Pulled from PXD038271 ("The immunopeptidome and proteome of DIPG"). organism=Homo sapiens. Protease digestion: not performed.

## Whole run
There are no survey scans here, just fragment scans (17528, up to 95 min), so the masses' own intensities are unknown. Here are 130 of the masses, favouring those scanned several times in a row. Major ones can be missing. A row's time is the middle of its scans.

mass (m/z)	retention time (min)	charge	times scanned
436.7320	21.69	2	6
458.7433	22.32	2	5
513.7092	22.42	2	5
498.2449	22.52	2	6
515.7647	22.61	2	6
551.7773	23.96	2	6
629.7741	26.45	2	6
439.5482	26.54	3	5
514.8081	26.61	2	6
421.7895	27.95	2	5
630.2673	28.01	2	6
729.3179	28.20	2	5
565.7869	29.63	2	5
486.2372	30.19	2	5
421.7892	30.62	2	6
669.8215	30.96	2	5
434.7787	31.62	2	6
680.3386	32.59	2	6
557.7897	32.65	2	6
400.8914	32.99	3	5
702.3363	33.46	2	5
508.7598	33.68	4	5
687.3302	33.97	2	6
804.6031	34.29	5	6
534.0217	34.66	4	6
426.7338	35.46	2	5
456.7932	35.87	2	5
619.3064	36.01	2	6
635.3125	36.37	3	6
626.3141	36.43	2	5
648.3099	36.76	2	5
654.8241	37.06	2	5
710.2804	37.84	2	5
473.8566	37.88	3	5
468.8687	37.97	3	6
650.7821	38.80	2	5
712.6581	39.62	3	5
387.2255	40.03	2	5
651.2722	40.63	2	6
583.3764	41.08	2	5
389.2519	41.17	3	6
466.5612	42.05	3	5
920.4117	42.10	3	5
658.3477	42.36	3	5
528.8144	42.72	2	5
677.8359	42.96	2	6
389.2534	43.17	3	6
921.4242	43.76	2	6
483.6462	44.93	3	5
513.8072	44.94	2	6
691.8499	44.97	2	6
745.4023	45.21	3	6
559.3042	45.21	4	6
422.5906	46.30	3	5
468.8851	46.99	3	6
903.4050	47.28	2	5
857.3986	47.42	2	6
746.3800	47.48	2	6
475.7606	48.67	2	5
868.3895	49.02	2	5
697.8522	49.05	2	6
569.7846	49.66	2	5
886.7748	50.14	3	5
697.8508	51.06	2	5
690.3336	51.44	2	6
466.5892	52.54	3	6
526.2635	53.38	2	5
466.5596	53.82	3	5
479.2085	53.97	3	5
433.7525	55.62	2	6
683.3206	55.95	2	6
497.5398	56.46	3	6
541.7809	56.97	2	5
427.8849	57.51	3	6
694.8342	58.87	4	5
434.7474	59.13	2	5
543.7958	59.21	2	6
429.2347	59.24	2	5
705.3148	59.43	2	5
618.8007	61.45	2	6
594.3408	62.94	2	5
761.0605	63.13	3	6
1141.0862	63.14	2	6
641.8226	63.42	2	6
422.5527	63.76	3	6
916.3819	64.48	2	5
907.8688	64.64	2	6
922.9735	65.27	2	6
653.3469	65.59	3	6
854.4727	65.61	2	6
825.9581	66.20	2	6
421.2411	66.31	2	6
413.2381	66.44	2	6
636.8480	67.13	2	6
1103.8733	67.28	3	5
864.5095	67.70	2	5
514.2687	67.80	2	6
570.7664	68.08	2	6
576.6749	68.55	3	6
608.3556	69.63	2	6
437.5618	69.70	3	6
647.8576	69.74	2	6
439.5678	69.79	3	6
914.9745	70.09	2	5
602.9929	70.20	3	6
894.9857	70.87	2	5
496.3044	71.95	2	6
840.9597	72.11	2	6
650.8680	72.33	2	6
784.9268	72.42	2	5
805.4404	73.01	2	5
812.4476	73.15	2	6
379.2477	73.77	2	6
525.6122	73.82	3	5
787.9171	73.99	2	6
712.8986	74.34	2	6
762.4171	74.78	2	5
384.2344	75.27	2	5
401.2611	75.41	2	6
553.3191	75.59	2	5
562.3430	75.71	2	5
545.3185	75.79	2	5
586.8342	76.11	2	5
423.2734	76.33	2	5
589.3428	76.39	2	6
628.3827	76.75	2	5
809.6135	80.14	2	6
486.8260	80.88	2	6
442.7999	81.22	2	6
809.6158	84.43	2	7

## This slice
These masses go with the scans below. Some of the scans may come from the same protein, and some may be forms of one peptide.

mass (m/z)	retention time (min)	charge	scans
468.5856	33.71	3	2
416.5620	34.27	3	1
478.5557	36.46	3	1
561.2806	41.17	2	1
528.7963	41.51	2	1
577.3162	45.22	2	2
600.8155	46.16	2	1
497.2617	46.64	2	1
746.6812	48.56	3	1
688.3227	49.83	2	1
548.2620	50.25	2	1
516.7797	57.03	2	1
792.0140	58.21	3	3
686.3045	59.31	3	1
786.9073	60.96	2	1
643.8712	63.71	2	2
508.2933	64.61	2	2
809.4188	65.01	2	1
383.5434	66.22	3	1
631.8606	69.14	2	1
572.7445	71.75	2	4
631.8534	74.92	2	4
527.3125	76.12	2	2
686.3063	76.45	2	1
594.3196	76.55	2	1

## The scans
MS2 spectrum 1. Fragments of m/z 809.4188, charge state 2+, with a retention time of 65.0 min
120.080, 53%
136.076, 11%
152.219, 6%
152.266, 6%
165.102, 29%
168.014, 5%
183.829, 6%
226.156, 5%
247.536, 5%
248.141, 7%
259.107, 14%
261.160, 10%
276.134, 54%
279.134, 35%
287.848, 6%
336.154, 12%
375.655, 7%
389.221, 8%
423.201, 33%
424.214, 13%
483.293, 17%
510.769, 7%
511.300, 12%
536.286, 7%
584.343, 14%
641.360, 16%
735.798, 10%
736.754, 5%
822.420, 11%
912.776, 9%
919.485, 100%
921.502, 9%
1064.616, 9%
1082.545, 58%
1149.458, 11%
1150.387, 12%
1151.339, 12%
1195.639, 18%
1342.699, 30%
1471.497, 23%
Putative IDs:
  FQFLYPKTGVTGPY, probability 0.99
Source protein: ATP synthase peripheral stalk subunit b, mitochondrial (ATP5PB, P24539)
Annotation:
120.080, 53% = immonium F
136.076, 11% = immonium Y
152.219, 6% = n/a
152.266, 6% = n/a
165.102, 29% = n/a
168.014, 5% = n/a
183.829, 6% = n/a
226.156, 5% = internal-PK
247.536, 5% = n/a
248.141, 7% = a2
259.107, 14% = b2-NH3
261.160, 10% = internal-FL
276.134, 54% = b2
279.134, 35% = y2
287.848, 6% = n/a
336.154, 12% = y3
375.655, 7% = n/a
389.221, 8% = n/a
423.201, 33% = b3
424.214, 13% = n/a
483.293, 17% = internal-PKTGV
510.769, 7% = n/a
511.300, 12% = n/a
536.286, 7% = b4
584.343, 14% = internal-PKTGVT
641.360, 16% = n/a
735.798, 10% = n/a
736.754, 5% = n/a
822.420, 11% = n/a
912.776, 9% = n/a
919.485, 100% = y9
921.502, 9% = n/a
1064.616, 9% = n/a
1082.545, 58% = y10
1149.458, 11% = n/a
1150.387, 12% = n/a
1151.339, 12% = n/a
1195.639, 18% = y11
1342.699, 30% = y12
1471.497, 23% = n/a

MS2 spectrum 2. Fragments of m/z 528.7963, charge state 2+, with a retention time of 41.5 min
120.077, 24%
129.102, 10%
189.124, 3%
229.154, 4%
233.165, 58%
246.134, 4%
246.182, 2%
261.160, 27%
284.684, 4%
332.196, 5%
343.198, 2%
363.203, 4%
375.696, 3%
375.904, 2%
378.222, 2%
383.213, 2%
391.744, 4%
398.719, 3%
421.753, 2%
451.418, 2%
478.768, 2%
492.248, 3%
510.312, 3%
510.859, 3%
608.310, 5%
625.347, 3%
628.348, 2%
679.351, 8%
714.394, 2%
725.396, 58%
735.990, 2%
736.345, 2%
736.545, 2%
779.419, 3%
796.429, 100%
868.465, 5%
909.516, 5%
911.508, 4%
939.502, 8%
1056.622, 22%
Putative IDs:
  FIAPREPGAV, probability 0.99
Source protein: Nicastrin (NCSTN, Q92542)
Annotation:
120.077, 24% = n/a
129.102, 10% = n/a
189.124, 3% = y2
229.154, 4% = n/a
233.165, 58% = a2
246.134, 4% = n/a
246.182, 2% = n/a
261.160, 27% = b2
284.684, 4% = n/a
332.196, 5% = b3
343.198, 2% = y4
363.203, 4% = y7 2+
375.696, 3% = n/a
375.904, 2% = n/a
378.222, 2% = n/a
383.213, 2% = n/a
391.744, 4% = n/a
398.719, 3% = y8 2+
421.753, 2% = n/a
451.418, 2% = n/a
478.768, 2% = n/a
492.248, 3% = n/a
510.312, 3% = n/a
510.859, 3% = n/a
608.310, 5% = n/a
625.347, 3% = n/a
628.348, 2% = y6
679.351, 8% = n/a
714.394, 2% = b6
725.396, 58% = y7
735.990, 2% = n/a
736.345, 2% = n/a
736.545, 2% = n/a
779.419, 3% = n/a
796.429, 100% = y8
868.465, 5% = b8
909.516, 5% = y9
911.508, 4% = a9
939.502, 8% = b9
1056.622, 22% = n/a

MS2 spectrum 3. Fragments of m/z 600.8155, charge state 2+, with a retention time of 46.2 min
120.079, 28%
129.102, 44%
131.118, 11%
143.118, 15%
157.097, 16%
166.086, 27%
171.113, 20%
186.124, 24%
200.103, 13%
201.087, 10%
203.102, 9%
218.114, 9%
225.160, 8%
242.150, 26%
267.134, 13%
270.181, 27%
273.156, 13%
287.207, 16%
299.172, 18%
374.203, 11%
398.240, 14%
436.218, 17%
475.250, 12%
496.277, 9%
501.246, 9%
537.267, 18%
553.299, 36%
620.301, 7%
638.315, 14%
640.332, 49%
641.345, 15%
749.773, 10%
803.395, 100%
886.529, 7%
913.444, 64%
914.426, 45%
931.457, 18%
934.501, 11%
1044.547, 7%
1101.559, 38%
Putative IDs:
  VGLQYSGKTTF, probability 0.99
Source protein: ADP-ribosylation factor-like protein 8A (ARL8A, Q96BM9) (or a close relative)
Annotation:
120.079, 28% = immonium F
129.102, 44% = a2
131.118, 11% = n/a
143.118, 15% = internal-GL-CO
157.097, 16% = b2
166.086, 27% = y1
171.113, 20% = internal-GL
186.124, 24% = internal-GK
200.103, 13% = n/a
201.087, 10% = n/a
203.102, 9% = internal-TT
218.114, 9% = n/a
225.160, 8% = n/a
242.150, 26% = internal-LQ
267.134, 13% = y2
270.181, 27% = b3
273.156, 13% = internal-SGK
287.207, 16% = n/a
299.172, 18% = internal-GLQ
374.203, 11% = internal-SGKT
398.240, 14% = b4
436.218, 17% = internal-YSGK
475.250, 12% = n/a
496.277, 9% = y4
501.246, 9% = n/a
537.267, 18% = n/a
553.299, 36% = y5
620.301, 7% = n/a
638.315, 14% = n/a
640.332, 49% = y6
641.345, 15% = n/a
749.773, 10% = n/a
803.395, 100% = y7
886.529, 7% = n/a
913.444, 64% = y8-H2O
914.426, 45% = y8-NH3
931.457, 18% = y8
934.501, 11% = b9
1044.547, 7% = y9
1101.559, 38% = y10

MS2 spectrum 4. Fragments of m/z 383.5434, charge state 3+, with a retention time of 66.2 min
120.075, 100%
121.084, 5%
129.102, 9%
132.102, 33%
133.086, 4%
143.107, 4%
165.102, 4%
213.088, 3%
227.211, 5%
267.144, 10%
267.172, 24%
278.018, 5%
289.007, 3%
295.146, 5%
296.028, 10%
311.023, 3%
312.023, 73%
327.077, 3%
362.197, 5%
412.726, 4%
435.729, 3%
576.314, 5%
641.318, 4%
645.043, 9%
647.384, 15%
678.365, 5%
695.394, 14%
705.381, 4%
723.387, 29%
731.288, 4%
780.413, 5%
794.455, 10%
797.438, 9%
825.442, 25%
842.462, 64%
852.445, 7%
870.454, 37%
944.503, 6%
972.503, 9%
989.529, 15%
Putative IDs:
  KTKSMFFFL, probability 0.98
Source protein: Splicing factor 3B subunit 3 (SF3B3, Q15393)
Annotation:
120.075, 100% = n/a
121.084, 5% = n/a
129.102, 9% = n/a
132.102, 33% = y1
133.086, 4% = n/a
143.107, 4% = n/a
165.102, 4% = n/a
213.088, 3% = n/a
227.211, 5% = n/a
267.144, 10% = n/a
267.172, 24% = n/a
278.018, 5% = n/a
289.007, 3% = n/a
295.146, 5% = n/a
296.028, 10% = n/a
311.023, 3% = n/a
312.023, 73% = n/a
327.077, 3% = n/a
362.197, 5% = b6 2+
412.726, 4% = n/a
435.729, 3% = b7 2+
576.314, 5% = b5
641.318, 4% = n/a
645.043, 9% = n/a
647.384, 15% = n/a
678.365, 5% = n/a
695.394, 14% = a6
705.381, 4% = b6-H2O
723.387, 29% = b6
731.288, 4% = n/a
780.413, 5% = n/a
794.455, 10% = n/a
797.438, 9% = n/a
825.442, 25% = n/a
842.462, 64% = a7
852.445, 7% = b7-H2O
870.454, 37% = b7
944.503, 6% = n/a
972.503, 9% = n/a
989.529, 15% = n/a

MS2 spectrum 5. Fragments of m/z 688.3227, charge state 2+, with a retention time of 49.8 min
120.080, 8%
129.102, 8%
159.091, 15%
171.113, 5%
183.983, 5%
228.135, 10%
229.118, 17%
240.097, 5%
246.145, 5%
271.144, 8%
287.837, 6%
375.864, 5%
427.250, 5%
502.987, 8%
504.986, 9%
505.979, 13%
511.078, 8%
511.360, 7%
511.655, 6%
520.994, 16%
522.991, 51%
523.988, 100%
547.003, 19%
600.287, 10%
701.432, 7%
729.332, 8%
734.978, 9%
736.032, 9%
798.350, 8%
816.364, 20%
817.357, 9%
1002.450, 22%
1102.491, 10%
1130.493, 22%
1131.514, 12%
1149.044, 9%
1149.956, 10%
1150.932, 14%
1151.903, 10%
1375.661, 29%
Putative IDs:
  RQWEESWQQV, probability 0.99
Source protein: Putative E3 ubiquitin-protein ligase UNKL (UNKL, Q9H9P5)
Annotation:
120.080, 8% = n/a
129.102, 8% = n/a
159.091, 15% = immonium W
171.113, 5% = n/a
183.983, 5% = n/a
228.135, 10% = y2-H2O
229.118, 17% = y2-NH3
240.097, 5% = n/a
246.145, 5% = y2
271.144, 8% = n/a
287.837, 6% = n/a
375.864, 5% = n/a
427.250, 5% = n/a
502.987, 8% = n/a
504.986, 9% = n/a
505.979, 13% = n/a
511.078, 8% = n/a
511.360, 7% = n/a
511.655, 6% = n/a
520.994, 16% = n/a
522.991, 51% = n/a
523.988, 100% = n/a
547.003, 19% = n/a
600.287, 10% = b4
701.432, 7% = n/a
729.332, 8% = b5
734.978, 9% = n/a
736.032, 9% = n/a
798.350, 8% = b6-H2O
816.364, 20% = b6
817.357, 9% = n/a
1002.450, 22% = b7
1102.491, 10% = n/a
1130.493, 22% = b8
1131.514, 12% = n/a
1149.044, 9% = n/a
1149.956, 10% = n/a
1150.932, 14% = n/a
1151.903, 10% = n/a
1375.661, 29% = n/a

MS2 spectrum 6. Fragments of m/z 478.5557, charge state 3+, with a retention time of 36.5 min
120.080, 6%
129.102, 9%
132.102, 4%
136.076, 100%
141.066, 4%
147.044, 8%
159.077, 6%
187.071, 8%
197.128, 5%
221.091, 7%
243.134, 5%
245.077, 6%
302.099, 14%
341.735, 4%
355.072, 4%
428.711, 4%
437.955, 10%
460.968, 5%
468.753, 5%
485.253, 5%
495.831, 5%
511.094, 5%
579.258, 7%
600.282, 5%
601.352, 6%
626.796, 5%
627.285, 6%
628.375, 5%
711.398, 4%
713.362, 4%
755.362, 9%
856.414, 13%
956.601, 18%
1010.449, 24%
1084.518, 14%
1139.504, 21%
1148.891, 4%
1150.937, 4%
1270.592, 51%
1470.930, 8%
Putative IDs:
  YGEDLTKNHDEL, probability 0.99
Source protein: Reticulocalbin-1 (RCN1, Q15293)
Annotation:
120.080, 6% = n/a
129.102, 9% = n/a
132.102, 4% = y1
136.076, 100% = immonium Y
141.066, 4% = n/a
147.044, 8% = n/a
159.077, 6% = internal-GE-CO
187.071, 8% = internal-GE
197.128, 5% = n/a
221.091, 7% = b2
243.134, 5% = y2-H2O
245.077, 6% = internal-ED
302.099, 14% = internal-GED
341.735, 4% = n/a
355.072, 4% = n/a
428.711, 4% = y7 2+
437.955, 10% = n/a
460.968, 5% = n/a
468.753, 5% = n/a
485.253, 5% = y8 2+
495.831, 5% = n/a
511.094, 5% = n/a
579.258, 7% = n/a
600.282, 5% = n/a
601.352, 6% = n/a
626.796, 5% = y11-H2O 2+
627.285, 6% = n/a
628.375, 5% = n/a
711.398, 4% = n/a
713.362, 4% = n/a
755.362, 9% = y6
856.414, 13% = y7
956.601, 18% = n/a
1010.449, 24% = n/a
1084.518, 14% = y9
1139.504, 21% = n/a
1148.891, 4% = n/a
1150.937, 4% = n/a
1270.592, 51% = y11
1470.930, 8% = n/a

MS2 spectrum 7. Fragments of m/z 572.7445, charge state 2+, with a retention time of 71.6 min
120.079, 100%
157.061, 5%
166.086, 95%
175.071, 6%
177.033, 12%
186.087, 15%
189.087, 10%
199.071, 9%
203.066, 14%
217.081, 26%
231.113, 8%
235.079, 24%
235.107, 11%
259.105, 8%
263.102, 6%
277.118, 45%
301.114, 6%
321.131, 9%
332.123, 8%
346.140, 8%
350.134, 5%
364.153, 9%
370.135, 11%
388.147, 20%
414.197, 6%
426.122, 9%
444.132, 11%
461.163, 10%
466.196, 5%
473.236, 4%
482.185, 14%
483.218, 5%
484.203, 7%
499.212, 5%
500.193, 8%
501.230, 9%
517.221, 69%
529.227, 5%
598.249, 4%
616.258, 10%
Putative IDs:
  SDGQLDFSEF, probability 0.99
Source protein: Protein S100-A11 (S100A11, P31949)
Annotation:
120.079, 100% = immonium F
157.061, 5% = n/a
166.086, 95% = y1
175.071, 6% = a2
177.033, 12% = n/a
186.087, 15% = internal-GQ
189.087, 10% = internal-SE-CO
199.071, 9% = internal-SE-H2O
203.066, 14% = b2
217.081, 26% = internal-SE
231.113, 8% = n/a
235.079, 24% = n/a
235.107, 11% = internal-FS
259.105, 8% = n/a
263.102, 6% = internal-DF
277.118, 45% = y2-H2O
301.114, 6% = internal-DGQ
321.131, 9% = n/a
332.123, 8% = internal-DFS-H2O
346.140, 8% = n/a
350.134, 5% = internal-DFS
364.153, 9% = y3-H2O
370.135, 11% = b4-H2O
388.147, 20% = b4
414.197, 6% = internal-DGQL
426.122, 9% = n/a
444.132, 11% = n/a
461.163, 10% = n/a
466.196, 5% = n/a
473.236, 4% = a5
482.185, 14% = n/a
483.218, 5% = b5-H2O
484.203, 7% = b5-NH3
499.212, 5% = n/a
500.193, 8% = n/a
501.230, 9% = b5
517.221, 69% = n/a
529.227, 5% = y4
598.249, 4% = b6-H2O
616.258, 10% = b6

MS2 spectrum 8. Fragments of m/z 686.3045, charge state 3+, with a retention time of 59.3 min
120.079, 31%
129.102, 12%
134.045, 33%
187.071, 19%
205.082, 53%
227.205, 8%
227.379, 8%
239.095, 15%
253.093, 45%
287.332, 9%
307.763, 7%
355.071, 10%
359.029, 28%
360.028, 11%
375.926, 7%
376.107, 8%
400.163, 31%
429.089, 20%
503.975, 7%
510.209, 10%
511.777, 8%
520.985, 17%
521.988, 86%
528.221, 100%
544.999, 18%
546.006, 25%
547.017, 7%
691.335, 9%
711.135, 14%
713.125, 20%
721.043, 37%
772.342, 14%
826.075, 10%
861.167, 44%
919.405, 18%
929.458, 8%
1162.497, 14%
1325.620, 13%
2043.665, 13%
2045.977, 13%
Putative IDs:
  DHFQPFFNEKTFGAGEAD, probability 0.90
Source protein: Prothrombin (F2, P00735, Bos taurus), a common contaminant
Annotation:
120.079, 31% = immonium F
129.102, 12% = n/a
134.045, 33% = y1
187.071, 19% = y2-H2O
205.082, 53% = y2
227.205, 8% = n/a
227.379, 8% = n/a
239.095, 15% = n/a
253.093, 45% = b2
287.332, 9% = n/a
307.763, 7% = n/a
355.071, 10% = n/a
359.029, 28% = n/a
360.028, 11% = n/a
375.926, 7% = n/a
376.107, 8% = n/a
400.163, 31% = b3
429.089, 20% = n/a
503.975, 7% = n/a
510.209, 10% = b4-H2O
511.777, 8% = n/a
520.985, 17% = n/a
521.988, 86% = n/a
528.221, 100% = b4
544.999, 18% = n/a
546.006, 25% = n/a
547.017, 7% = n/a
691.335, 9% = n/a
711.135, 14% = n/a
713.125, 20% = n/a
721.043, 37% = n/a
772.342, 14% = b6
826.075, 10% = n/a
861.167, 44% = n/a
919.405, 18% = b7
929.458, 8% = n/a
1162.497, 14% = b9
1325.620, 13% = n/a
2043.665, 13% = n/a
2045.977, 13% = n/a

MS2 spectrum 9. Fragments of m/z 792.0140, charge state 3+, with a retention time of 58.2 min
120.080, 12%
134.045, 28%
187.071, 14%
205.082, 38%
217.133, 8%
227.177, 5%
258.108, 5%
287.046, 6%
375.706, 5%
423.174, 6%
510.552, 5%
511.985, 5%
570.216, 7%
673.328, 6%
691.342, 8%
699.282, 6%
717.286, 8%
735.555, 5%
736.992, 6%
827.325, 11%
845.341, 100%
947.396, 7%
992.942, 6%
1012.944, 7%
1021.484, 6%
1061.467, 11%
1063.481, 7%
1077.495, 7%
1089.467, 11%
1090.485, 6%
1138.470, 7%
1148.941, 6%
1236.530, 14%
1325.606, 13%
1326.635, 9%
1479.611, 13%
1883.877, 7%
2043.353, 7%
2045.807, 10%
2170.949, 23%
Compared with scan 8, the neutral mass is about 317.13 Da heavier. The peaks in common include scan 8's y1 and y2. Moved by the same mass: scan 8's b2 to 570.216 (b5 here), b3 to 717.286 (b6 here), b4 to 845.341 (b7 here), b6 to 1089.467 (b9 here), b7 to 1236.530 (b10 here).
Putative IDs:
  TSEDHFQPFFNEKTFGAGEAD, probability 0.90
Source protein: Prothrombin (F2, P00735, Bos taurus), a common contaminant
Annotation:
120.080, 12% = immonium F
134.045, 28% = y1
187.071, 14% = y2-H2O
205.082, 38% = y2
217.133, 8% = n/a
227.177, 5% = n/a
258.108, 5% = internal-AGE
287.046, 6% = n/a
375.706, 5% = n/a
423.174, 6% = b7 2+
510.552, 5% = n/a
511.985, 5% = n/a
570.216, 7% = b5
673.328, 6% = n/a
691.342, 8% = n/a
699.282, 6% = b6-H2O
717.286, 8% = b6
735.555, 5% = n/a
736.992, 6% = n/a
827.325, 11% = b7-H2O
845.341, 100% = b7
947.396, 7% = n/a
992.942, 6% = n/a
1012.944, 7% = n/a
1021.484, 6% = n/a
1061.467, 11% = a9
1063.481, 7% = n/a
1077.495, 7% = n/a
1089.467, 11% = b9
1090.485, 6% = n/a
1138.470, 7% = n/a
1148.941, 6% = n/a
1236.530, 14% = b10
1325.606, 13% = n/a
1326.635, 9% = n/a
1479.611, 13% = b12
1883.877, 7% = n/a
2043.353, 7% = n/a
2045.807, 10% = n/a
2170.949, 23% = n/a

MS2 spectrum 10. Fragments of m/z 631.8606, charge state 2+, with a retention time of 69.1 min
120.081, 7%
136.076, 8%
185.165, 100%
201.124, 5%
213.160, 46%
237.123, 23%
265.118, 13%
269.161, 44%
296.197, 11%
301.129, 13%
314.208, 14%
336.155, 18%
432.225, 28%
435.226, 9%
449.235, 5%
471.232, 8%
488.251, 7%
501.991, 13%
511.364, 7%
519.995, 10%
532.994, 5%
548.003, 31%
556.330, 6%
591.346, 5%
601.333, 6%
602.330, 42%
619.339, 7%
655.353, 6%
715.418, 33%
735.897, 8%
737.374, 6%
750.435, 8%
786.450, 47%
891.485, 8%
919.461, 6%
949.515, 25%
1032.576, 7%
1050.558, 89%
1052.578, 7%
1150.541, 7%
Putative IDs:
  IVTYALGIYHL, probability 0.99
Source protein: Protein RER1 (RER1, O15258)
Annotation:
120.081, 7% = n/a
136.076, 8% = immonium Y
185.165, 100% = a2
201.124, 5% = internal-VT
213.160, 46% = b2
237.123, 23% = internal-TY-CO
265.118, 13% = internal-TY
269.161, 44% = y2
296.197, 11% = b3-H2O
301.129, 13% = internal-YH
314.208, 14% = b3
336.155, 18% = internal-TYA
432.225, 28% = y3
435.226, 9% = internal-VTYA
449.235, 5% = n/a
471.232, 8% = internal-GIYH
488.251, 7% = n/a
501.991, 13% = n/a
511.364, 7% = n/a
519.995, 10% = n/a
532.994, 5% = n/a
548.003, 31% = n/a
556.330, 6% = n/a
591.346, 5% = n/a
601.333, 6% = n/a
602.330, 42% = y5
619.339, 7% = n/a
655.353, 6% = n/a
715.418, 33% = y6
735.897, 8% = n/a
737.374, 6% = n/a
750.435, 8% = n/a
786.450, 47% = y7
891.485, 8% = n/a
919.461, 6% = n/a
949.515, 25% = y8
1032.576, 7% = n/a
1050.558, 89% = y9
1052.578, 7% = n/a
1150.541, 7% = n/a

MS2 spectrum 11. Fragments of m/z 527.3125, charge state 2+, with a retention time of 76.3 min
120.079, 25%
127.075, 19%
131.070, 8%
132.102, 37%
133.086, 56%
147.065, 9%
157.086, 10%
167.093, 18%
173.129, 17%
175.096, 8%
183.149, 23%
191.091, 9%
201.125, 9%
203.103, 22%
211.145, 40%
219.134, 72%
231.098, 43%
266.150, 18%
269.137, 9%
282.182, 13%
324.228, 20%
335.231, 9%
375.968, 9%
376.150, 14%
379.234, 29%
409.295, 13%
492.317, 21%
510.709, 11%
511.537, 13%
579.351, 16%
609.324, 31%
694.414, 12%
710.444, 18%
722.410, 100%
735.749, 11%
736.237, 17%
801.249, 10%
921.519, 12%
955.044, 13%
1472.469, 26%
Putative IDs:
  TEIPPALISL, probability 0.99
Source protein: Ran GTPase-activating protein 1 (RANGAP1, P46060)
Annotation:
120.079, 25% = n/a
127.075, 19% = n/a
131.070, 8% = n/a
132.102, 37% = y1
133.086, 56% = n/a
147.065, 9% = n/a
157.086, 10% = n/a
167.093, 18% = n/a
173.129, 17% = n/a
175.096, 8% = n/a
183.149, 23% = n/a
191.091, 9% = n/a
201.125, 9% = y2-H2O
203.103, 22% = a2
211.145, 40% = n/a
219.134, 72% = y2
231.098, 43% = b2
266.150, 18% = internal-PPA
269.137, 9% = n/a
282.182, 13% = internal-PAL
324.228, 20% = n/a
335.231, 9% = n/a
375.968, 9% = n/a
376.150, 14% = n/a
379.234, 29% = internal-IPPA
409.295, 13% = n/a
492.317, 21% = internal-PPALI
510.709, 11% = n/a
511.537, 13% = n/a
579.351, 16% = internal-PPALIS
609.324, 31% = b6
694.414, 12% = a7
710.444, 18% = y7
722.410, 100% = b7
735.749, 11% = n/a
736.237, 17% = n/a
801.249, 10% = n/a
921.519, 12% = n/a
955.044, 13% = n/a
1472.469, 26% = n/a

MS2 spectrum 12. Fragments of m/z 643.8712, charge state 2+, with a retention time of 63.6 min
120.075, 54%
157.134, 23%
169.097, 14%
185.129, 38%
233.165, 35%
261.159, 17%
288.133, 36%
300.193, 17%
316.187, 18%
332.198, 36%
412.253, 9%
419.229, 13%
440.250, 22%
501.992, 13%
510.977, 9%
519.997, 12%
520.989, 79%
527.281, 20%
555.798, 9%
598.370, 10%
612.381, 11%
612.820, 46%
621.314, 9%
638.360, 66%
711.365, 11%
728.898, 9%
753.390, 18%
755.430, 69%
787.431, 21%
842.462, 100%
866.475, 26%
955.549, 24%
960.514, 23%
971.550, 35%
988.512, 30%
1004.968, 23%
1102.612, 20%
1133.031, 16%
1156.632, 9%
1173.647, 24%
Putative IDs:
  IAFLSPKVDPSL, probability 0.99
Source protein: Protein RER1 (RER1, O15258)
Annotation:
120.075, 54% = n/a
157.134, 23% = a2
169.097, 14% = n/a
185.129, 38% = b2
233.165, 35% = n/a
261.159, 17% = n/a
288.133, 36% = n/a
300.193, 17% = n/a
316.187, 18% = y3
332.198, 36% = b3
412.253, 9% = internal-SPKV
419.229, 13% = internal-AFLS
440.250, 22% = internal-PKVD
501.992, 13% = n/a
510.977, 9% = n/a
519.997, 12% = n/a
520.989, 79% = n/a
527.281, 20% = n/a
555.798, 9% = n/a
598.370, 10% = n/a
612.381, 11% = n/a
612.820, 46% = n/a
621.314, 9% = n/a
638.360, 66% = n/a
711.365, 11% = n/a
728.898, 9% = n/a
753.390, 18% = n/a
755.430, 69% = y7
787.431, 21% = n/a
842.462, 100% = y8
866.475, 26% = n/a
955.549, 24% = y9
960.514, 23% = n/a
971.550, 35% = b9
988.512, 30% = n/a
1004.968, 23% = n/a
1102.612, 20% = y10
1133.031, 16% = n/a
1156.632, 9% = y11-NH3
1173.647, 24% = y11

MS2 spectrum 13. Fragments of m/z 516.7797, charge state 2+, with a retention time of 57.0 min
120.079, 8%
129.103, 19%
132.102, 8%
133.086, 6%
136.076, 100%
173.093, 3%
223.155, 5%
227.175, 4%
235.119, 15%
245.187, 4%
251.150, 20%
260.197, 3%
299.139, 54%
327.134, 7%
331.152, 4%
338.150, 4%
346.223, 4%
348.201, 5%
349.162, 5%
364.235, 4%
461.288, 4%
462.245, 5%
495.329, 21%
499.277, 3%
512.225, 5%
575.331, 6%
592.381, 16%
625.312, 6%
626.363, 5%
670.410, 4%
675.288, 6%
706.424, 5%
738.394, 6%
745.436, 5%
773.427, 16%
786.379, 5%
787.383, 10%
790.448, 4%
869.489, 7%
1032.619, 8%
Putative IDs:
  YYNPHLLL, probability 0.99
Source protein: Importin-7 (IPO7, O95373)
Annotation:
120.079, 8% = n/a
129.103, 19% = n/a
132.102, 8% = y1
133.086, 6% = n/a
136.076, 100% = immonium Y
173.093, 3% = n/a
223.155, 5% = internal-HL-CO
227.175, 4% = y2-H2O
235.119, 15% = internal-PH
245.187, 4% = y2
251.150, 20% = internal-HL
260.197, 3% = n/a
299.139, 54% = a2
327.134, 7% = b2
331.152, 4% = n/a
338.150, 4% = b5 2+
346.223, 4% = n/a
348.201, 5% = internal-PHL
349.162, 5% = internal-NPH
364.235, 4% = internal-HLL
461.288, 4% = internal-PHLL
462.245, 5% = internal-NPHL
495.329, 21% = y4
499.277, 3% = n/a
512.225, 5% = internal-YNPH
575.331, 6% = n/a
592.381, 16% = y5
625.312, 6% = n/a
626.363, 5% = n/a
670.410, 4% = n/a
675.288, 6% = b5
706.424, 5% = y6
738.394, 6% = n/a
745.436, 5% = n/a
773.427, 16% = n/a
786.379, 5% = n/a
787.383, 10% = n/a
790.448, 4% = n/a
869.489, 7% = y7
1032.619, 8% = n/a

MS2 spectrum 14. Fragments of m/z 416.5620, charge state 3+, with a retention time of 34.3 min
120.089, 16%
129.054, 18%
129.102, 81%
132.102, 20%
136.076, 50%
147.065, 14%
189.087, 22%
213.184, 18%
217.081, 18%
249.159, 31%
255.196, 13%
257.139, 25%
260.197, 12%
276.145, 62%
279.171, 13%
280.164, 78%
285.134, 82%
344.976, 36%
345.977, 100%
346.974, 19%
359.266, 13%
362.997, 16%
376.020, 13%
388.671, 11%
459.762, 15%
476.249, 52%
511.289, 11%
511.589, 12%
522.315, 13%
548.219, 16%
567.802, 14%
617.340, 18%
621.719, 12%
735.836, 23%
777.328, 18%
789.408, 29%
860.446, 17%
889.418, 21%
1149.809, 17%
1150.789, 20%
Putative IDs:
  SEHGHVEIVKL, probability 0.90
Source protein: KN motif and ankyrin repeat domain-containing protein 1 (KANK1, Q14678)
Annotation:
120.089, 16% = n/a
129.054, 18% = n/a
129.102, 81% = n/a
132.102, 20% = y1
136.076, 50% = n/a
147.065, 14% = n/a
189.087, 22% = a2
213.184, 18% = n/a
217.081, 18% = b2
249.159, 31% = n/a
255.196, 13% = n/a
257.139, 25% = n/a
260.197, 12% = y2
276.145, 62% = n/a
279.171, 13% = n/a
280.164, 78% = n/a
285.134, 82% = n/a
344.976, 36% = n/a
345.977, 100% = n/a
346.974, 19% = n/a
359.266, 13% = y3
362.997, 16% = n/a
376.020, 13% = n/a
388.671, 11% = b7 2+
459.762, 15% = n/a
476.249, 52% = n/a
511.289, 11% = n/a
511.589, 12% = n/a
522.315, 13% = n/a
548.219, 16% = b5
567.802, 14% = n/a
617.340, 18% = n/a
621.719, 12% = n/a
735.836, 23% = n/a
777.328, 18% = n/a
789.408, 29% = n/a
860.446, 17% = n/a
889.418, 21% = b8
1149.809, 17% = n/a
1150.789, 20% = n/a

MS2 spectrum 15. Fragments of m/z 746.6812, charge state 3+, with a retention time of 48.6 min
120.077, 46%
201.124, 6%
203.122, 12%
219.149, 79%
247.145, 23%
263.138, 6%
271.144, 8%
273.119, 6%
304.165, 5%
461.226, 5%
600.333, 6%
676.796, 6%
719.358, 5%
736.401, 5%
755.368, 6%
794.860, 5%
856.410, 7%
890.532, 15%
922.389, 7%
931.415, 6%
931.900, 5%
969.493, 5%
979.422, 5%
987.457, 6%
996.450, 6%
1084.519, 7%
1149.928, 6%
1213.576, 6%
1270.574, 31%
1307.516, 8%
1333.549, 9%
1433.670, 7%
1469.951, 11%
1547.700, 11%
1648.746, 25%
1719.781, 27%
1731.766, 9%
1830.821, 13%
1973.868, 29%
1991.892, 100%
Against scan 6, the neutral mass is about 804.38 Da heavier. Recurring here: scan 6's y6, y7, y9 and y11.
Putative IDs:
  FVGSQATNYGEDLTKNHDEL, probability 0.99
Source protein: Reticulocalbin-1 (RCN1, Q15293)
Annotation:
120.077, 46% = n/a
201.124, 6% = n/a
203.122, 12% = n/a
219.149, 79% = a2
247.145, 23% = b2
263.138, 6% = n/a
271.144, 8% = n/a
273.119, 6% = internal-GSQ
304.165, 5% = b3
461.226, 5% = n/a
600.333, 6% = n/a
676.796, 6% = n/a
719.358, 5% = n/a
736.401, 5% = n/a
755.368, 6% = y6
794.860, 5% = n/a
856.410, 7% = y7
890.532, 15% = n/a
922.389, 7% = n/a
931.415, 6% = n/a
931.900, 5% = n/a
969.493, 5% = y8
979.422, 5% = n/a
987.457, 6% = y18-H2O 2+
996.450, 6% = y18 2+
1084.519, 7% = y9
1149.928, 6% = n/a
1213.576, 6% = y10
1270.574, 31% = y11
1307.516, 8% = n/a
1333.549, 9% = n/a
1433.670, 7% = y12
1469.951, 11% = n/a
1547.700, 11% = y13
1648.746, 25% = y14
1719.781, 27% = y15
1731.766, 9% = n/a
1830.821, 13% = y16-NH3
1973.868, 29% = y18-H2O
1991.892, 100% = y18

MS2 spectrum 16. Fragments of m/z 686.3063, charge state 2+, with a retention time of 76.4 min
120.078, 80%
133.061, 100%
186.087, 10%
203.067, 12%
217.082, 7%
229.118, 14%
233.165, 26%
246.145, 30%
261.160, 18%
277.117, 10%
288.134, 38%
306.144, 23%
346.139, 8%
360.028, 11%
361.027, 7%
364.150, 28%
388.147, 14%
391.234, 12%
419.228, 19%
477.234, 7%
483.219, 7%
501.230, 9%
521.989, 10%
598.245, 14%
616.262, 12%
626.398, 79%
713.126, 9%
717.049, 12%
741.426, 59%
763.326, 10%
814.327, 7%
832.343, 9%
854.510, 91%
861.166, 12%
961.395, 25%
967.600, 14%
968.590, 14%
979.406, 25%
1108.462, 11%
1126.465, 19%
Relative to scan 7, the neutral mass is about 227.12 Da heavier. Shared peaks include scan 7's b2, b4, b5 and b6.
Putative IDs:
  SDGQLDFSEFLN, probability 0.99
Source protein: Protein S100-A11 (S100A11, P31949)
Annotation:
120.078, 80% = n/a
133.061, 100% = y1
186.087, 10% = internal-GQ
203.067, 12% = b2
217.082, 7% = internal-SE
229.118, 14% = y2-NH3
233.165, 26% = internal-FL-CO
246.145, 30% = y2
261.160, 18% = internal-FL
277.117, 10% = internal-EF
288.134, 38% = n/a
306.144, 23% = n/a
346.139, 8% = internal-FSE-H2O
360.028, 11% = n/a
361.027, 7% = n/a
364.150, 28% = internal-FSE
388.147, 14% = b4
391.234, 12% = n/a
419.228, 19% = n/a
477.234, 7% = internal-SEFL
483.219, 7% = b5-H2O
501.230, 9% = b5
521.989, 10% = n/a
598.245, 14% = b6-H2O
616.262, 12% = b6
626.398, 79% = n/a
713.126, 9% = n/a
717.049, 12% = n/a
741.426, 59% = n/a
763.326, 10% = b7
814.327, 7% = n/a
832.343, 9% = b8-H2O
854.510, 91% = n/a
861.166, 12% = n/a
961.395, 25% = b9-H2O
967.600, 14% = n/a
968.590, 14% = n/a
979.406, 25% = b9
1108.462, 11% = b10-H2O
1126.465, 19% = b10

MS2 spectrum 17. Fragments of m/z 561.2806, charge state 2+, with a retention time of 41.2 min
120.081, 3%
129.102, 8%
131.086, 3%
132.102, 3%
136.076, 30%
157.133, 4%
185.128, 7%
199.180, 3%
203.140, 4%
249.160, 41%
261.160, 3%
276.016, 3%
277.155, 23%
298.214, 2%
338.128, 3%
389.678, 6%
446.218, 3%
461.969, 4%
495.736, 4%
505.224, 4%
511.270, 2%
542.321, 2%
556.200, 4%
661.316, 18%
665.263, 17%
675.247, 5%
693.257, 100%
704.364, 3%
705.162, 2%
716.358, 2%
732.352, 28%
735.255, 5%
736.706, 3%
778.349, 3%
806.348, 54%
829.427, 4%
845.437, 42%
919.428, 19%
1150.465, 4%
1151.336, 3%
Putative IDs:
  HEDSSHIIAL, probability 0.99
Source protein: Small G protein signaling modulator 2 (SGSM2, O43147)
Annotation:
120.081, 3% = n/a
129.102, 8% = n/a
131.086, 3% = n/a
132.102, 3% = y1
136.076, 30% = n/a
157.133, 4% = n/a
185.128, 7% = y2-H2O
199.180, 3% = n/a
203.140, 4% = y2
249.160, 41% = n/a
261.160, 3% = n/a
276.016, 3% = n/a
277.155, 23% = n/a
298.214, 2% = y3-H2O
338.128, 3% = b6-H2O 2+
389.678, 6% = n/a
446.218, 3% = n/a
461.969, 4% = n/a
495.736, 4% = b9 2+
505.224, 4% = n/a
511.270, 2% = n/a
542.321, 2% = n/a
556.200, 4% = b5
661.316, 18% = n/a
665.263, 17% = a6
675.247, 5% = b6-H2O
693.257, 100% = b6
704.364, 3% = n/a
705.162, 2% = n/a
716.358, 2% = n/a
732.352, 28% = n/a
735.255, 5% = n/a
736.706, 3% = n/a
778.349, 3% = a7
806.348, 54% = b7
829.427, 4% = n/a
845.437, 42% = n/a
919.428, 19% = b8
1150.465, 4% = n/a
1151.336, 3% = n/a

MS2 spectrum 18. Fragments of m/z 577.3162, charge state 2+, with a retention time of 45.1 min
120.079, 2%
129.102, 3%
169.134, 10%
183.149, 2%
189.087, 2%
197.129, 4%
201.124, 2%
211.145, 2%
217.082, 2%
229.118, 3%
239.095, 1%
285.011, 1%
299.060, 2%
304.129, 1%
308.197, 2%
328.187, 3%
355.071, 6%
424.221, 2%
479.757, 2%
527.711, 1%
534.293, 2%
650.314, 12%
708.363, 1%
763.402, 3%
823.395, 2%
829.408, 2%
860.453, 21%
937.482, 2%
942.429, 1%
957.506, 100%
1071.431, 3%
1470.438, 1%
Putative IDs:
  PVPPLPEYGGK, probability 0.99
Source protein: ATP synthase peripheral stalk subunit b, mitochondrial (ATP5PB, P24539)
Annotation:
120.079, 2% = n/a
129.102, 3% = y1-H2O
169.134, 10% = a2
183.149, 2% = internal-PL-CO
189.087, 2% = n/a
197.129, 4% = b2
201.124, 2% = n/a
211.145, 2% = internal-PL
217.082, 2% = n/a
229.118, 3% = n/a
239.095, 1% = n/a
285.011, 1% = n/a
299.060, 2% = n/a
304.129, 1% = n/a
308.197, 2% = internal-PPL
328.187, 3% = n/a
355.071, 6% = n/a
424.221, 2% = y4
479.757, 2% = n/a
527.711, 1% = n/a
534.293, 2% = internal-PPLPE
650.314, 12% = y6
708.363, 1% = n/a
763.402, 3% = y7
823.395, 2% = n/a
829.408, 2% = n/a
860.453, 21% = y8
937.482, 2% = n/a
942.429, 1% = n/a
957.506, 100% = y9
1071.431, 3% = n/a
1470.438, 1% = n/a

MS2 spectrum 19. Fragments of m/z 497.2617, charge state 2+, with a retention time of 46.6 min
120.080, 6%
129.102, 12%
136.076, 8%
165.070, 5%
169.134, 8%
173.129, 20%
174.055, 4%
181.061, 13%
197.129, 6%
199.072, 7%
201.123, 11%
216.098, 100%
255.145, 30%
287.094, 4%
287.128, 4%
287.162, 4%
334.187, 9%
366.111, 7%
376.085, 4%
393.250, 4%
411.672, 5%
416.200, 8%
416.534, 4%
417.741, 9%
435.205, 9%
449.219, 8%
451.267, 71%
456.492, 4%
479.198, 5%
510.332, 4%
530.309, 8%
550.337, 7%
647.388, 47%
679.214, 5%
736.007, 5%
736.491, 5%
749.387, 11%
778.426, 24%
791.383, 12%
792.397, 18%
Putative IDs:
  SQMPVPVHV, probability 0.99
Source protein: Trafficking protein particle complex subunit 10 (TRAPPC10, P48553)
Annotation:
120.080, 6% = n/a
129.102, 12% = n/a
136.076, 8% = n/a
165.070, 5% = n/a
169.134, 8% = internal-PV-CO
173.129, 20% = n/a
174.055, 4% = n/a
181.061, 13% = n/a
197.129, 6% = internal-PV
199.072, 7% = b2-NH3
201.123, 11% = n/a
216.098, 100% = b2
255.145, 30% = y2
287.094, 4% = n/a
287.128, 4% = n/a
287.162, 4% = n/a
334.187, 9% = internal-PVH
366.111, 7% = n/a
376.085, 4% = n/a
393.250, 4% = internal-PVPV
411.672, 5% = n/a
416.200, 8% = n/a
416.534, 4% = n/a
417.741, 9% = n/a
435.205, 9% = n/a
449.219, 8% = n/a
451.267, 71% = y4
456.492, 4% = n/a
479.198, 5% = n/a
510.332, 4% = n/a
530.309, 8% = internal-PVPVH
550.337, 7% = y5
647.388, 47% = y6
679.214, 5% = n/a
736.007, 5% = n/a
736.491, 5% = n/a
749.387, 11% = n/a
778.426, 24% = y7
791.383, 12% = n/a
792.397, 18% = n/a

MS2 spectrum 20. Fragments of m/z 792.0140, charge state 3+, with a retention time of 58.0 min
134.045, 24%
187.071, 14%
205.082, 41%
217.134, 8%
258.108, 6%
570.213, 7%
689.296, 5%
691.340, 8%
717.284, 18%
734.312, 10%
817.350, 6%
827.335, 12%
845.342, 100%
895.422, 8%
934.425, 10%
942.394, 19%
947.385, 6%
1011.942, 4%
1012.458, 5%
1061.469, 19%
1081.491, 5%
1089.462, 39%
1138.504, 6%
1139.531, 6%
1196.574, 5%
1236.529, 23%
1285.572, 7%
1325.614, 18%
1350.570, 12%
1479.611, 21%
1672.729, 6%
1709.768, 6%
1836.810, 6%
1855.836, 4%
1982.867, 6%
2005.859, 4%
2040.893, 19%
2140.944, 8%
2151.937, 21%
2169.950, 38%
Same precursor as scan 9 and at about the same time. Shared peaks include that scan's b5, b6, b7, b9, b10, b12, y1 and y2.
Putative IDs:
  TSEDHFQPFFNEKTFGAGEAD, probability 0.99
Source protein: Prothrombin (F2, P00735, Bos taurus), a common contaminant
Annotation:
134.045, 24% = y1
187.071, 14% = y2-H2O
205.082, 41% = y2
217.134, 8% = n/a
258.108, 6% = internal-AGE
570.213, 7% = b5
689.296, 5% = n/a
691.340, 8% = n/a
717.284, 18% = b6
734.312, 10% = n/a
817.350, 6% = a7
827.335, 12% = b7-H2O
845.342, 100% = b7
895.422, 8% = y9
934.425, 10% = n/a
942.394, 19% = b8
947.385, 6% = n/a
1011.942, 4% = b18-H2O 2+
1012.458, 5% = b18-NH3 2+
1061.469, 19% = a9
1081.491, 5% = n/a
1089.462, 39% = b9
1138.504, 6% = y11
1139.531, 6% = n/a
1196.574, 5% = n/a
1236.529, 23% = b10
1285.572, 7% = y12
1325.614, 18% = n/a
1350.570, 12% = b11
1479.611, 21% = b12
1672.729, 6% = n/a
1709.768, 6% = n/a
1836.810, 6% = n/a
1855.836, 4% = b15
1982.867, 6% = n/a
2005.859, 4% = n/a
2040.893, 19% = b18
2140.944, 8% = n/a
2151.937, 21% = b19-H2O
2169.950, 38% = b19

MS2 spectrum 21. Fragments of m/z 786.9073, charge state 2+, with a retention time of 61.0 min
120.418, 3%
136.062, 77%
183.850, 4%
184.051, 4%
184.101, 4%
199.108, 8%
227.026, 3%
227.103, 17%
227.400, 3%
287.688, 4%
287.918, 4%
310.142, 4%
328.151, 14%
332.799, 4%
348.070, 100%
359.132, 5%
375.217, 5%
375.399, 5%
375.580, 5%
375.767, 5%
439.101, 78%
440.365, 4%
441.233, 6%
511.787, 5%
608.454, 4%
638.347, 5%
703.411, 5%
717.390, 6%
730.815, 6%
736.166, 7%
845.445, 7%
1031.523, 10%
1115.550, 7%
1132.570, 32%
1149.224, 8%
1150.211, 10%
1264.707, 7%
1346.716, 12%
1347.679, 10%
Putative IDs:
  PETITWQRVLDTN, probability 0.99
Source protein: C-1-tetrahydrofolate synthase, cytoplasmic (MTHFD1, P11586)
Annotation:
120.418, 3% = n/a
136.062, 77% = n/a
183.850, 4% = n/a
184.051, 4% = n/a
184.101, 4% = n/a
199.108, 8% = a2
227.026, 3% = n/a
227.103, 17% = b2
227.400, 3% = n/a
287.688, 4% = n/a
287.918, 4% = n/a
310.142, 4% = b3-H2O
328.151, 14% = b3
332.799, 4% = n/a
348.070, 100% = n/a
359.132, 5% = n/a
375.217, 5% = n/a
375.399, 5% = n/a
375.580, 5% = n/a
375.767, 5% = n/a
439.101, 78% = n/a
440.365, 4% = n/a
441.233, 6% = b4
511.787, 5% = n/a
608.454, 4% = n/a
638.347, 5% = n/a
703.411, 5% = n/a
717.390, 6% = y6
730.815, 6% = n/a
736.166, 7% = n/a
845.445, 7% = y7
1031.523, 10% = y8
1115.550, 7% = y9-NH3
1132.570, 32% = y9
1149.224, 8% = n/a
1150.211, 10% = n/a
1264.707, 7% = n/a
1346.716, 12% = y11
1347.679, 10% = n/a

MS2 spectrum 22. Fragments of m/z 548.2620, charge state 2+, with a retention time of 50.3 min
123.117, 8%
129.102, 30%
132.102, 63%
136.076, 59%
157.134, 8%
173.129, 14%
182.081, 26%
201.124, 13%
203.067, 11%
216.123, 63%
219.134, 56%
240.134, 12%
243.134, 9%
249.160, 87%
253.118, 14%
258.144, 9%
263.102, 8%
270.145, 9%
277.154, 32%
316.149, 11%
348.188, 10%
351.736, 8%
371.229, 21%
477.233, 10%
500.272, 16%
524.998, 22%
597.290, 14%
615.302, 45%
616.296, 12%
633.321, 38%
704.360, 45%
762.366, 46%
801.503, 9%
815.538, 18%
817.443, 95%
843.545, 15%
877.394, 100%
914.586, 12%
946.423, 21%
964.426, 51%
Putative IDs:
  KEIEDFDSL, probability 0.99
Source protein: Ran GTPase-activating protein 1 (RANGAP1, P46060)
Annotation:
123.117, 8% = n/a
129.102, 30% = n/a
132.102, 63% = y1
136.076, 59% = n/a
157.134, 8% = n/a
173.129, 14% = n/a
182.081, 26% = n/a
201.124, 13% = y2-H2O
203.067, 11% = internal-DS
216.123, 63% = n/a
219.134, 56% = y2
240.134, 12% = b2-H2O
243.134, 9% = internal-EI
249.160, 87% = n/a
253.118, 14% = n/a
258.144, 9% = b2
263.102, 8% = internal-DF
270.145, 9% = n/a
277.154, 32% = n/a
316.149, 11% = y3-H2O
348.188, 10% = n/a
351.736, 8% = n/a
371.229, 21% = b3
477.233, 10% = n/a
500.272, 16% = b4
524.998, 22% = n/a
597.290, 14% = b5-H2O
615.302, 45% = b5
616.296, 12% = n/a
633.321, 38% = n/a
704.360, 45% = n/a
762.366, 46% = b6
801.503, 9% = n/a
815.538, 18% = n/a
817.443, 95% = n/a
843.545, 15% = n/a
877.394, 100% = b7
914.586, 12% = n/a
946.423, 21% = b8-H2O
964.426, 51% = b8

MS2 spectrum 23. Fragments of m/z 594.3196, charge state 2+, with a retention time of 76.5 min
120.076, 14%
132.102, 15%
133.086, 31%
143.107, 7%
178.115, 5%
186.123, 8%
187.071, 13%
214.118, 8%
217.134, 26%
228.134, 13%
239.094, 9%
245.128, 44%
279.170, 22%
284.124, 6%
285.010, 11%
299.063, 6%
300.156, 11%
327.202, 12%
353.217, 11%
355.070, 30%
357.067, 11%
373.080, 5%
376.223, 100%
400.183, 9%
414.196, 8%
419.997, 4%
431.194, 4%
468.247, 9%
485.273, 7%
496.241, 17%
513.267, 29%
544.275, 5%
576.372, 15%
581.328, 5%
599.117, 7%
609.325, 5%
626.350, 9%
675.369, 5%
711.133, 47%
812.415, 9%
Putative IDs:
  GEINVIGEPFL, probability 0.99
Source protein: DNA replication licensing factor MCM4 (MCM4, P33991)
Annotation:
120.076, 14% = n/a
132.102, 15% = y1
133.086, 31% = n/a
143.107, 7% = n/a
178.115, 5% = n/a
186.123, 8% = internal-NV-CO
187.071, 13% = b2
214.118, 8% = internal-NV
217.134, 26% = internal-PF-CO
228.134, 13% = internal-IN
239.094, 9% = n/a
245.128, 44% = internal-PF
279.170, 22% = y2
284.124, 6% = internal-GEP
285.010, 11% = n/a
299.063, 6% = n/a
300.156, 11% = b3
327.202, 12% = internal-INV
353.217, 11% = n/a
355.070, 30% = n/a
357.067, 11% = n/a
373.080, 5% = n/a
376.223, 100% = y3
400.183, 9% = n/a
414.196, 8% = b4
419.997, 4% = n/a
431.194, 4% = internal-GEPF
468.247, 9% = n/a
485.273, 7% = a5
496.241, 17% = b5-NH3
513.267, 29% = b5
544.275, 5% = y5-H2O
576.372, 15% = n/a
581.328, 5% = n/a
599.117, 7% = n/a
609.325, 5% = b6-NH3
626.350, 9% = b6
675.369, 5% = y6
711.133, 47% = n/a
812.415, 9% = b8

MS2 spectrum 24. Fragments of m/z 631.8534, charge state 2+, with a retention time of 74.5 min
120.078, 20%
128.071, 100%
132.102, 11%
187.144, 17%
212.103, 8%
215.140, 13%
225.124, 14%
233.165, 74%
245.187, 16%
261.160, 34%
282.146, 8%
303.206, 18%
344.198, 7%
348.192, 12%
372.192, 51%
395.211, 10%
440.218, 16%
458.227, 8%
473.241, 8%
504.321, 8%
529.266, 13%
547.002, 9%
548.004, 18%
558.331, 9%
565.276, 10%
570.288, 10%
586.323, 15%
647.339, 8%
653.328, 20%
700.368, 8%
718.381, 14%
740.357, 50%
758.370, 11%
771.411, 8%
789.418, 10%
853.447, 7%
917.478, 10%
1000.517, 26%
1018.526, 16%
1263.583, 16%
Putative IDs:
  FISPTTAAQTLL, probability 0.99
Source protein: Importin-7 (IPO7, O95373)
Annotation:
120.078, 20% = immonium F
128.071, 100% = n/a
132.102, 11% = y1
187.144, 17% = n/a
212.103, 8% = n/a
215.140, 13% = n/a
225.124, 14% = n/a
233.165, 74% = a2
245.187, 16% = y2
261.160, 34% = b2
282.146, 8% = n/a
303.206, 18% = n/a
344.198, 7% = n/a
348.192, 12% = b3
372.192, 51% = internal-TAAQ
395.211, 10% = n/a
440.218, 16% = n/a
458.227, 8% = n/a
473.241, 8% = n/a
504.321, 8% = n/a
529.266, 13% = n/a
547.002, 9% = n/a
548.004, 18% = n/a
558.331, 9% = n/a
565.276, 10% = n/a
570.288, 10% = internal-PTTAAQ
586.323, 15% = n/a
647.339, 8% = b6
653.328, 20% = n/a
700.368, 8% = b7-H2O
718.381, 14% = b7
740.357, 50% = n/a
758.370, 11% = n/a
771.411, 8% = b8-H2O
789.418, 10% = b8
853.447, 7% = n/a
917.478, 10% = b9
1000.517, 26% = b10-H2O
1018.526, 16% = b10
1263.583, 16% = n/a

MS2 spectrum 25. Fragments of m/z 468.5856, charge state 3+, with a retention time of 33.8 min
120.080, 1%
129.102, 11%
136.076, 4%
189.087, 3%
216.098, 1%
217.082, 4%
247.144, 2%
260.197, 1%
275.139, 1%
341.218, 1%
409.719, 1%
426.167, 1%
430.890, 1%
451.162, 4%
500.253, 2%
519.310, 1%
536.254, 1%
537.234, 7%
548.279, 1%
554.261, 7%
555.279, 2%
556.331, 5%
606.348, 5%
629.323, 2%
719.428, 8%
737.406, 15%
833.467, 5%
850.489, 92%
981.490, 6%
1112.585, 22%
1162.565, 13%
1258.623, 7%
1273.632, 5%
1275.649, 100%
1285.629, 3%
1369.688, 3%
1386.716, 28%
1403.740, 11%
Putative IDs:
  KYFDKRRDYL, probability 0.90
Source protein: Cytochrome c oxidase assembly factor 6 homolog (COA6, Q5JTJ3)
Annotation:
120.080, 1% = immonium F
129.102, 11% = n/a
136.076, 4% = immonium Y
189.087, 3% = n/a
216.098, 1% = n/a
217.082, 4% = n/a
247.144, 2% = n/a
260.197, 1% = n/a
275.139, 1% = b2-NH3
341.218, 1% = n/a
409.719, 1% = n/a
426.167, 1% = internal-YFD
430.890, 1% = n/a
451.162, 4% = n/a
500.253, 2% = n/a
519.310, 1% = n/a
536.254, 1% = b4-H2O
537.234, 7% = b4-NH3
548.279, 1% = y4-H2O
554.261, 7% = b4
555.279, 2% = n/a
556.331, 5% = internal-DKRR
606.348, 5% = n/a
629.323, 2% = y9-H2O 2+
719.428, 8% = n/a
737.406, 15% = n/a
833.467, 5% = y6-NH3
850.489, 92% = y6
981.490, 6% = n/a
1112.585, 22% = y8
1162.565, 13% = n/a
1258.623, 7% = y9-NH3
1273.632, 5% = n/a
1275.649, 100% = y9
1285.629, 3% = n/a
1369.688, 3% = n/a
1386.716, 28% = n/a
1403.740, 11% = precursor

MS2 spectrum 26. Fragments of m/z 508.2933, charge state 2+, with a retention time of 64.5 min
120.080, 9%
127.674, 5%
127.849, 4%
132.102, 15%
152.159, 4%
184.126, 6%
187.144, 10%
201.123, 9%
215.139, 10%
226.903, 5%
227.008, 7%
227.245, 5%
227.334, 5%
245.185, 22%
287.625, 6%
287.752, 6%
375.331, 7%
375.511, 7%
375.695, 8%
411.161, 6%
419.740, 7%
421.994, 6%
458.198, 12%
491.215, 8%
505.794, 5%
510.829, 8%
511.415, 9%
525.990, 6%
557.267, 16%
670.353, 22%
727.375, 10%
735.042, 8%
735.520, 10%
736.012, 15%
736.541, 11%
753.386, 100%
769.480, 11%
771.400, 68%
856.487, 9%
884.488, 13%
Putative IDs:
  REGDVLTLL, probability 0.80
  REGDVITII, probability 0.15
Source protein: Small ribosomal subunit protein eS28 (RPS28, P62857) (or a close relative)
Annotation for the first candidate:
120.080, 9% = n/a
127.674, 5% = n/a
127.849, 4% = n/a
132.102, 15% = y1
152.159, 4% = n/a
184.126, 6% = n/a
187.144, 10% = internal-LT-CO
201.123, 9% = n/a
215.139, 10% = internal-LT
226.903, 5% = n/a
227.008, 7% = n/a
227.245, 5% = n/a
227.334, 5% = n/a
245.185, 22% = y2
287.625, 6% = n/a
287.752, 6% = n/a
375.331, 7% = n/a
375.511, 7% = n/a
375.695, 8% = n/a
411.161, 6% = n/a
419.740, 7% = n/a
421.994, 6% = n/a
458.198, 12% = b4
491.215, 8% = n/a
505.794, 5% = n/a
510.829, 8% = n/a
511.415, 9% = n/a
525.990, 6% = n/a
557.267, 16% = b5
670.353, 22% = b6
727.375, 10% = n/a
735.042, 8% = n/a
735.520, 10% = n/a
736.012, 15% = n/a
736.541, 11% = n/a
753.386, 100% = b7-H2O
769.480, 11% = n/a
771.400, 68% = b7
856.487, 9% = a8
884.488, 13% = b8

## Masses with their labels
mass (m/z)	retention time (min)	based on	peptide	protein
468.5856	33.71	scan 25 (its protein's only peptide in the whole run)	KYFDKRRDYL	COA6 (rests on one peptide)
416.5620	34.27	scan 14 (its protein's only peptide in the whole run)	SEHGHVEIVKL	KANK1 (rests on one peptide)
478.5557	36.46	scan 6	YGEDLTKNHDEL	RCN1
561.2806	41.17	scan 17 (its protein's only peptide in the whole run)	HEDSSHIIAL	SGSM2 (rests on one peptide)
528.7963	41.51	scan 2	FIAPREPGAV	NCSTN
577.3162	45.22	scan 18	PVPPLPEYGGK	ATP5PB
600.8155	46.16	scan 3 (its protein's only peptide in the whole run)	VGLQYSGKTTF	ARL8A (or a close relative) (rests on one peptide)
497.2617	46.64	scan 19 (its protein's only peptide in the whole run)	SQMPVPVHV	TRAPPC10 (rests on one peptide)
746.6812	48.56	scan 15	FVGSQATNYGEDLTKNHDEL	RCN1
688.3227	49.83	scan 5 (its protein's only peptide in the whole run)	RQWEESWQQV	UNKL (rests on one peptide)
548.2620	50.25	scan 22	KEIEDFDSL	RANGAP1
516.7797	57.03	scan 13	YYNPHLLL	IPO7
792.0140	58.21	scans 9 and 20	TSEDHFQPFFNEKTFGAGEAD	F2 of Bos taurus, a contaminant
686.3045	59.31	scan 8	DHFQPFFNEKTFGAGEAD	F2 of Bos taurus, a contaminant
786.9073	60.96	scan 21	PETITWQRVLDTN	MTHFD1
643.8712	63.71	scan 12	IAFLSPKVDPSL	RER1
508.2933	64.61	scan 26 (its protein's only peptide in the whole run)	REGDVLTLL (I or L uncertain)	RPS28 (or a close relative) (rests on one peptide)
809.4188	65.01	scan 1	FQFLYPKTGVTGPY	ATP5PB
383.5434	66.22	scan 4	KTKSMFFFL	SF3B3
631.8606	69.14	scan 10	IVTYALGIYHL	RER1
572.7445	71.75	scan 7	SDGQLDFSEF	S100A11
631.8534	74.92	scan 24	FISPTTAAQTLL	IPO7
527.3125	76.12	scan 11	TEIPPALISL	RANGAP1
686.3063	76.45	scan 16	SDGQLDFSEFLN	S100A11
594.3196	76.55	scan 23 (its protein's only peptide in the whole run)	GEINVIGEPFL	MCM4 (rests on one peptide)

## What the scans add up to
- Scans 1 and 18: 2 peptides of ATP synthase peripheral stalk subunit b, mitochondrial (ATP5PB, P24539). These scans cover residues 43-53 and 64-77 of its 256 residues.
- Scans 6 and 15: 2 peptides of Reticulocalbin-1 (RCN1, Q15293). These scans cover residues 312-331 of its 331 residues.
- Scans 7 and 16: 2 peptides of Protein S100-A11 (S100A11, P31949). These scans cover residues 71-82 of its 105 residues.
- Scans 8, 9 and 20: 2 peptides of Prothrombin (F2, P00735, Bos taurus), a common contaminant. These scans cover residues 318-338 of its 625 residues.
- Scans 10 and 12: 2 peptides of Protein RER1 (RER1, O15258). These scans cover residues 66-76 and 80-91 of its 196 residues.
- Scans 11 and 22: 2 peptides of Ran GTPase-activating protein 1 (RANGAP1, P46060). These scans cover residues 43-51 and 94-103 of its 587 residues.
- Scans 13 and 24: 2 peptides of Importin-7 (IPO7, O95373). These scans cover residues 386-397 and 791-798 of its 1038 residues.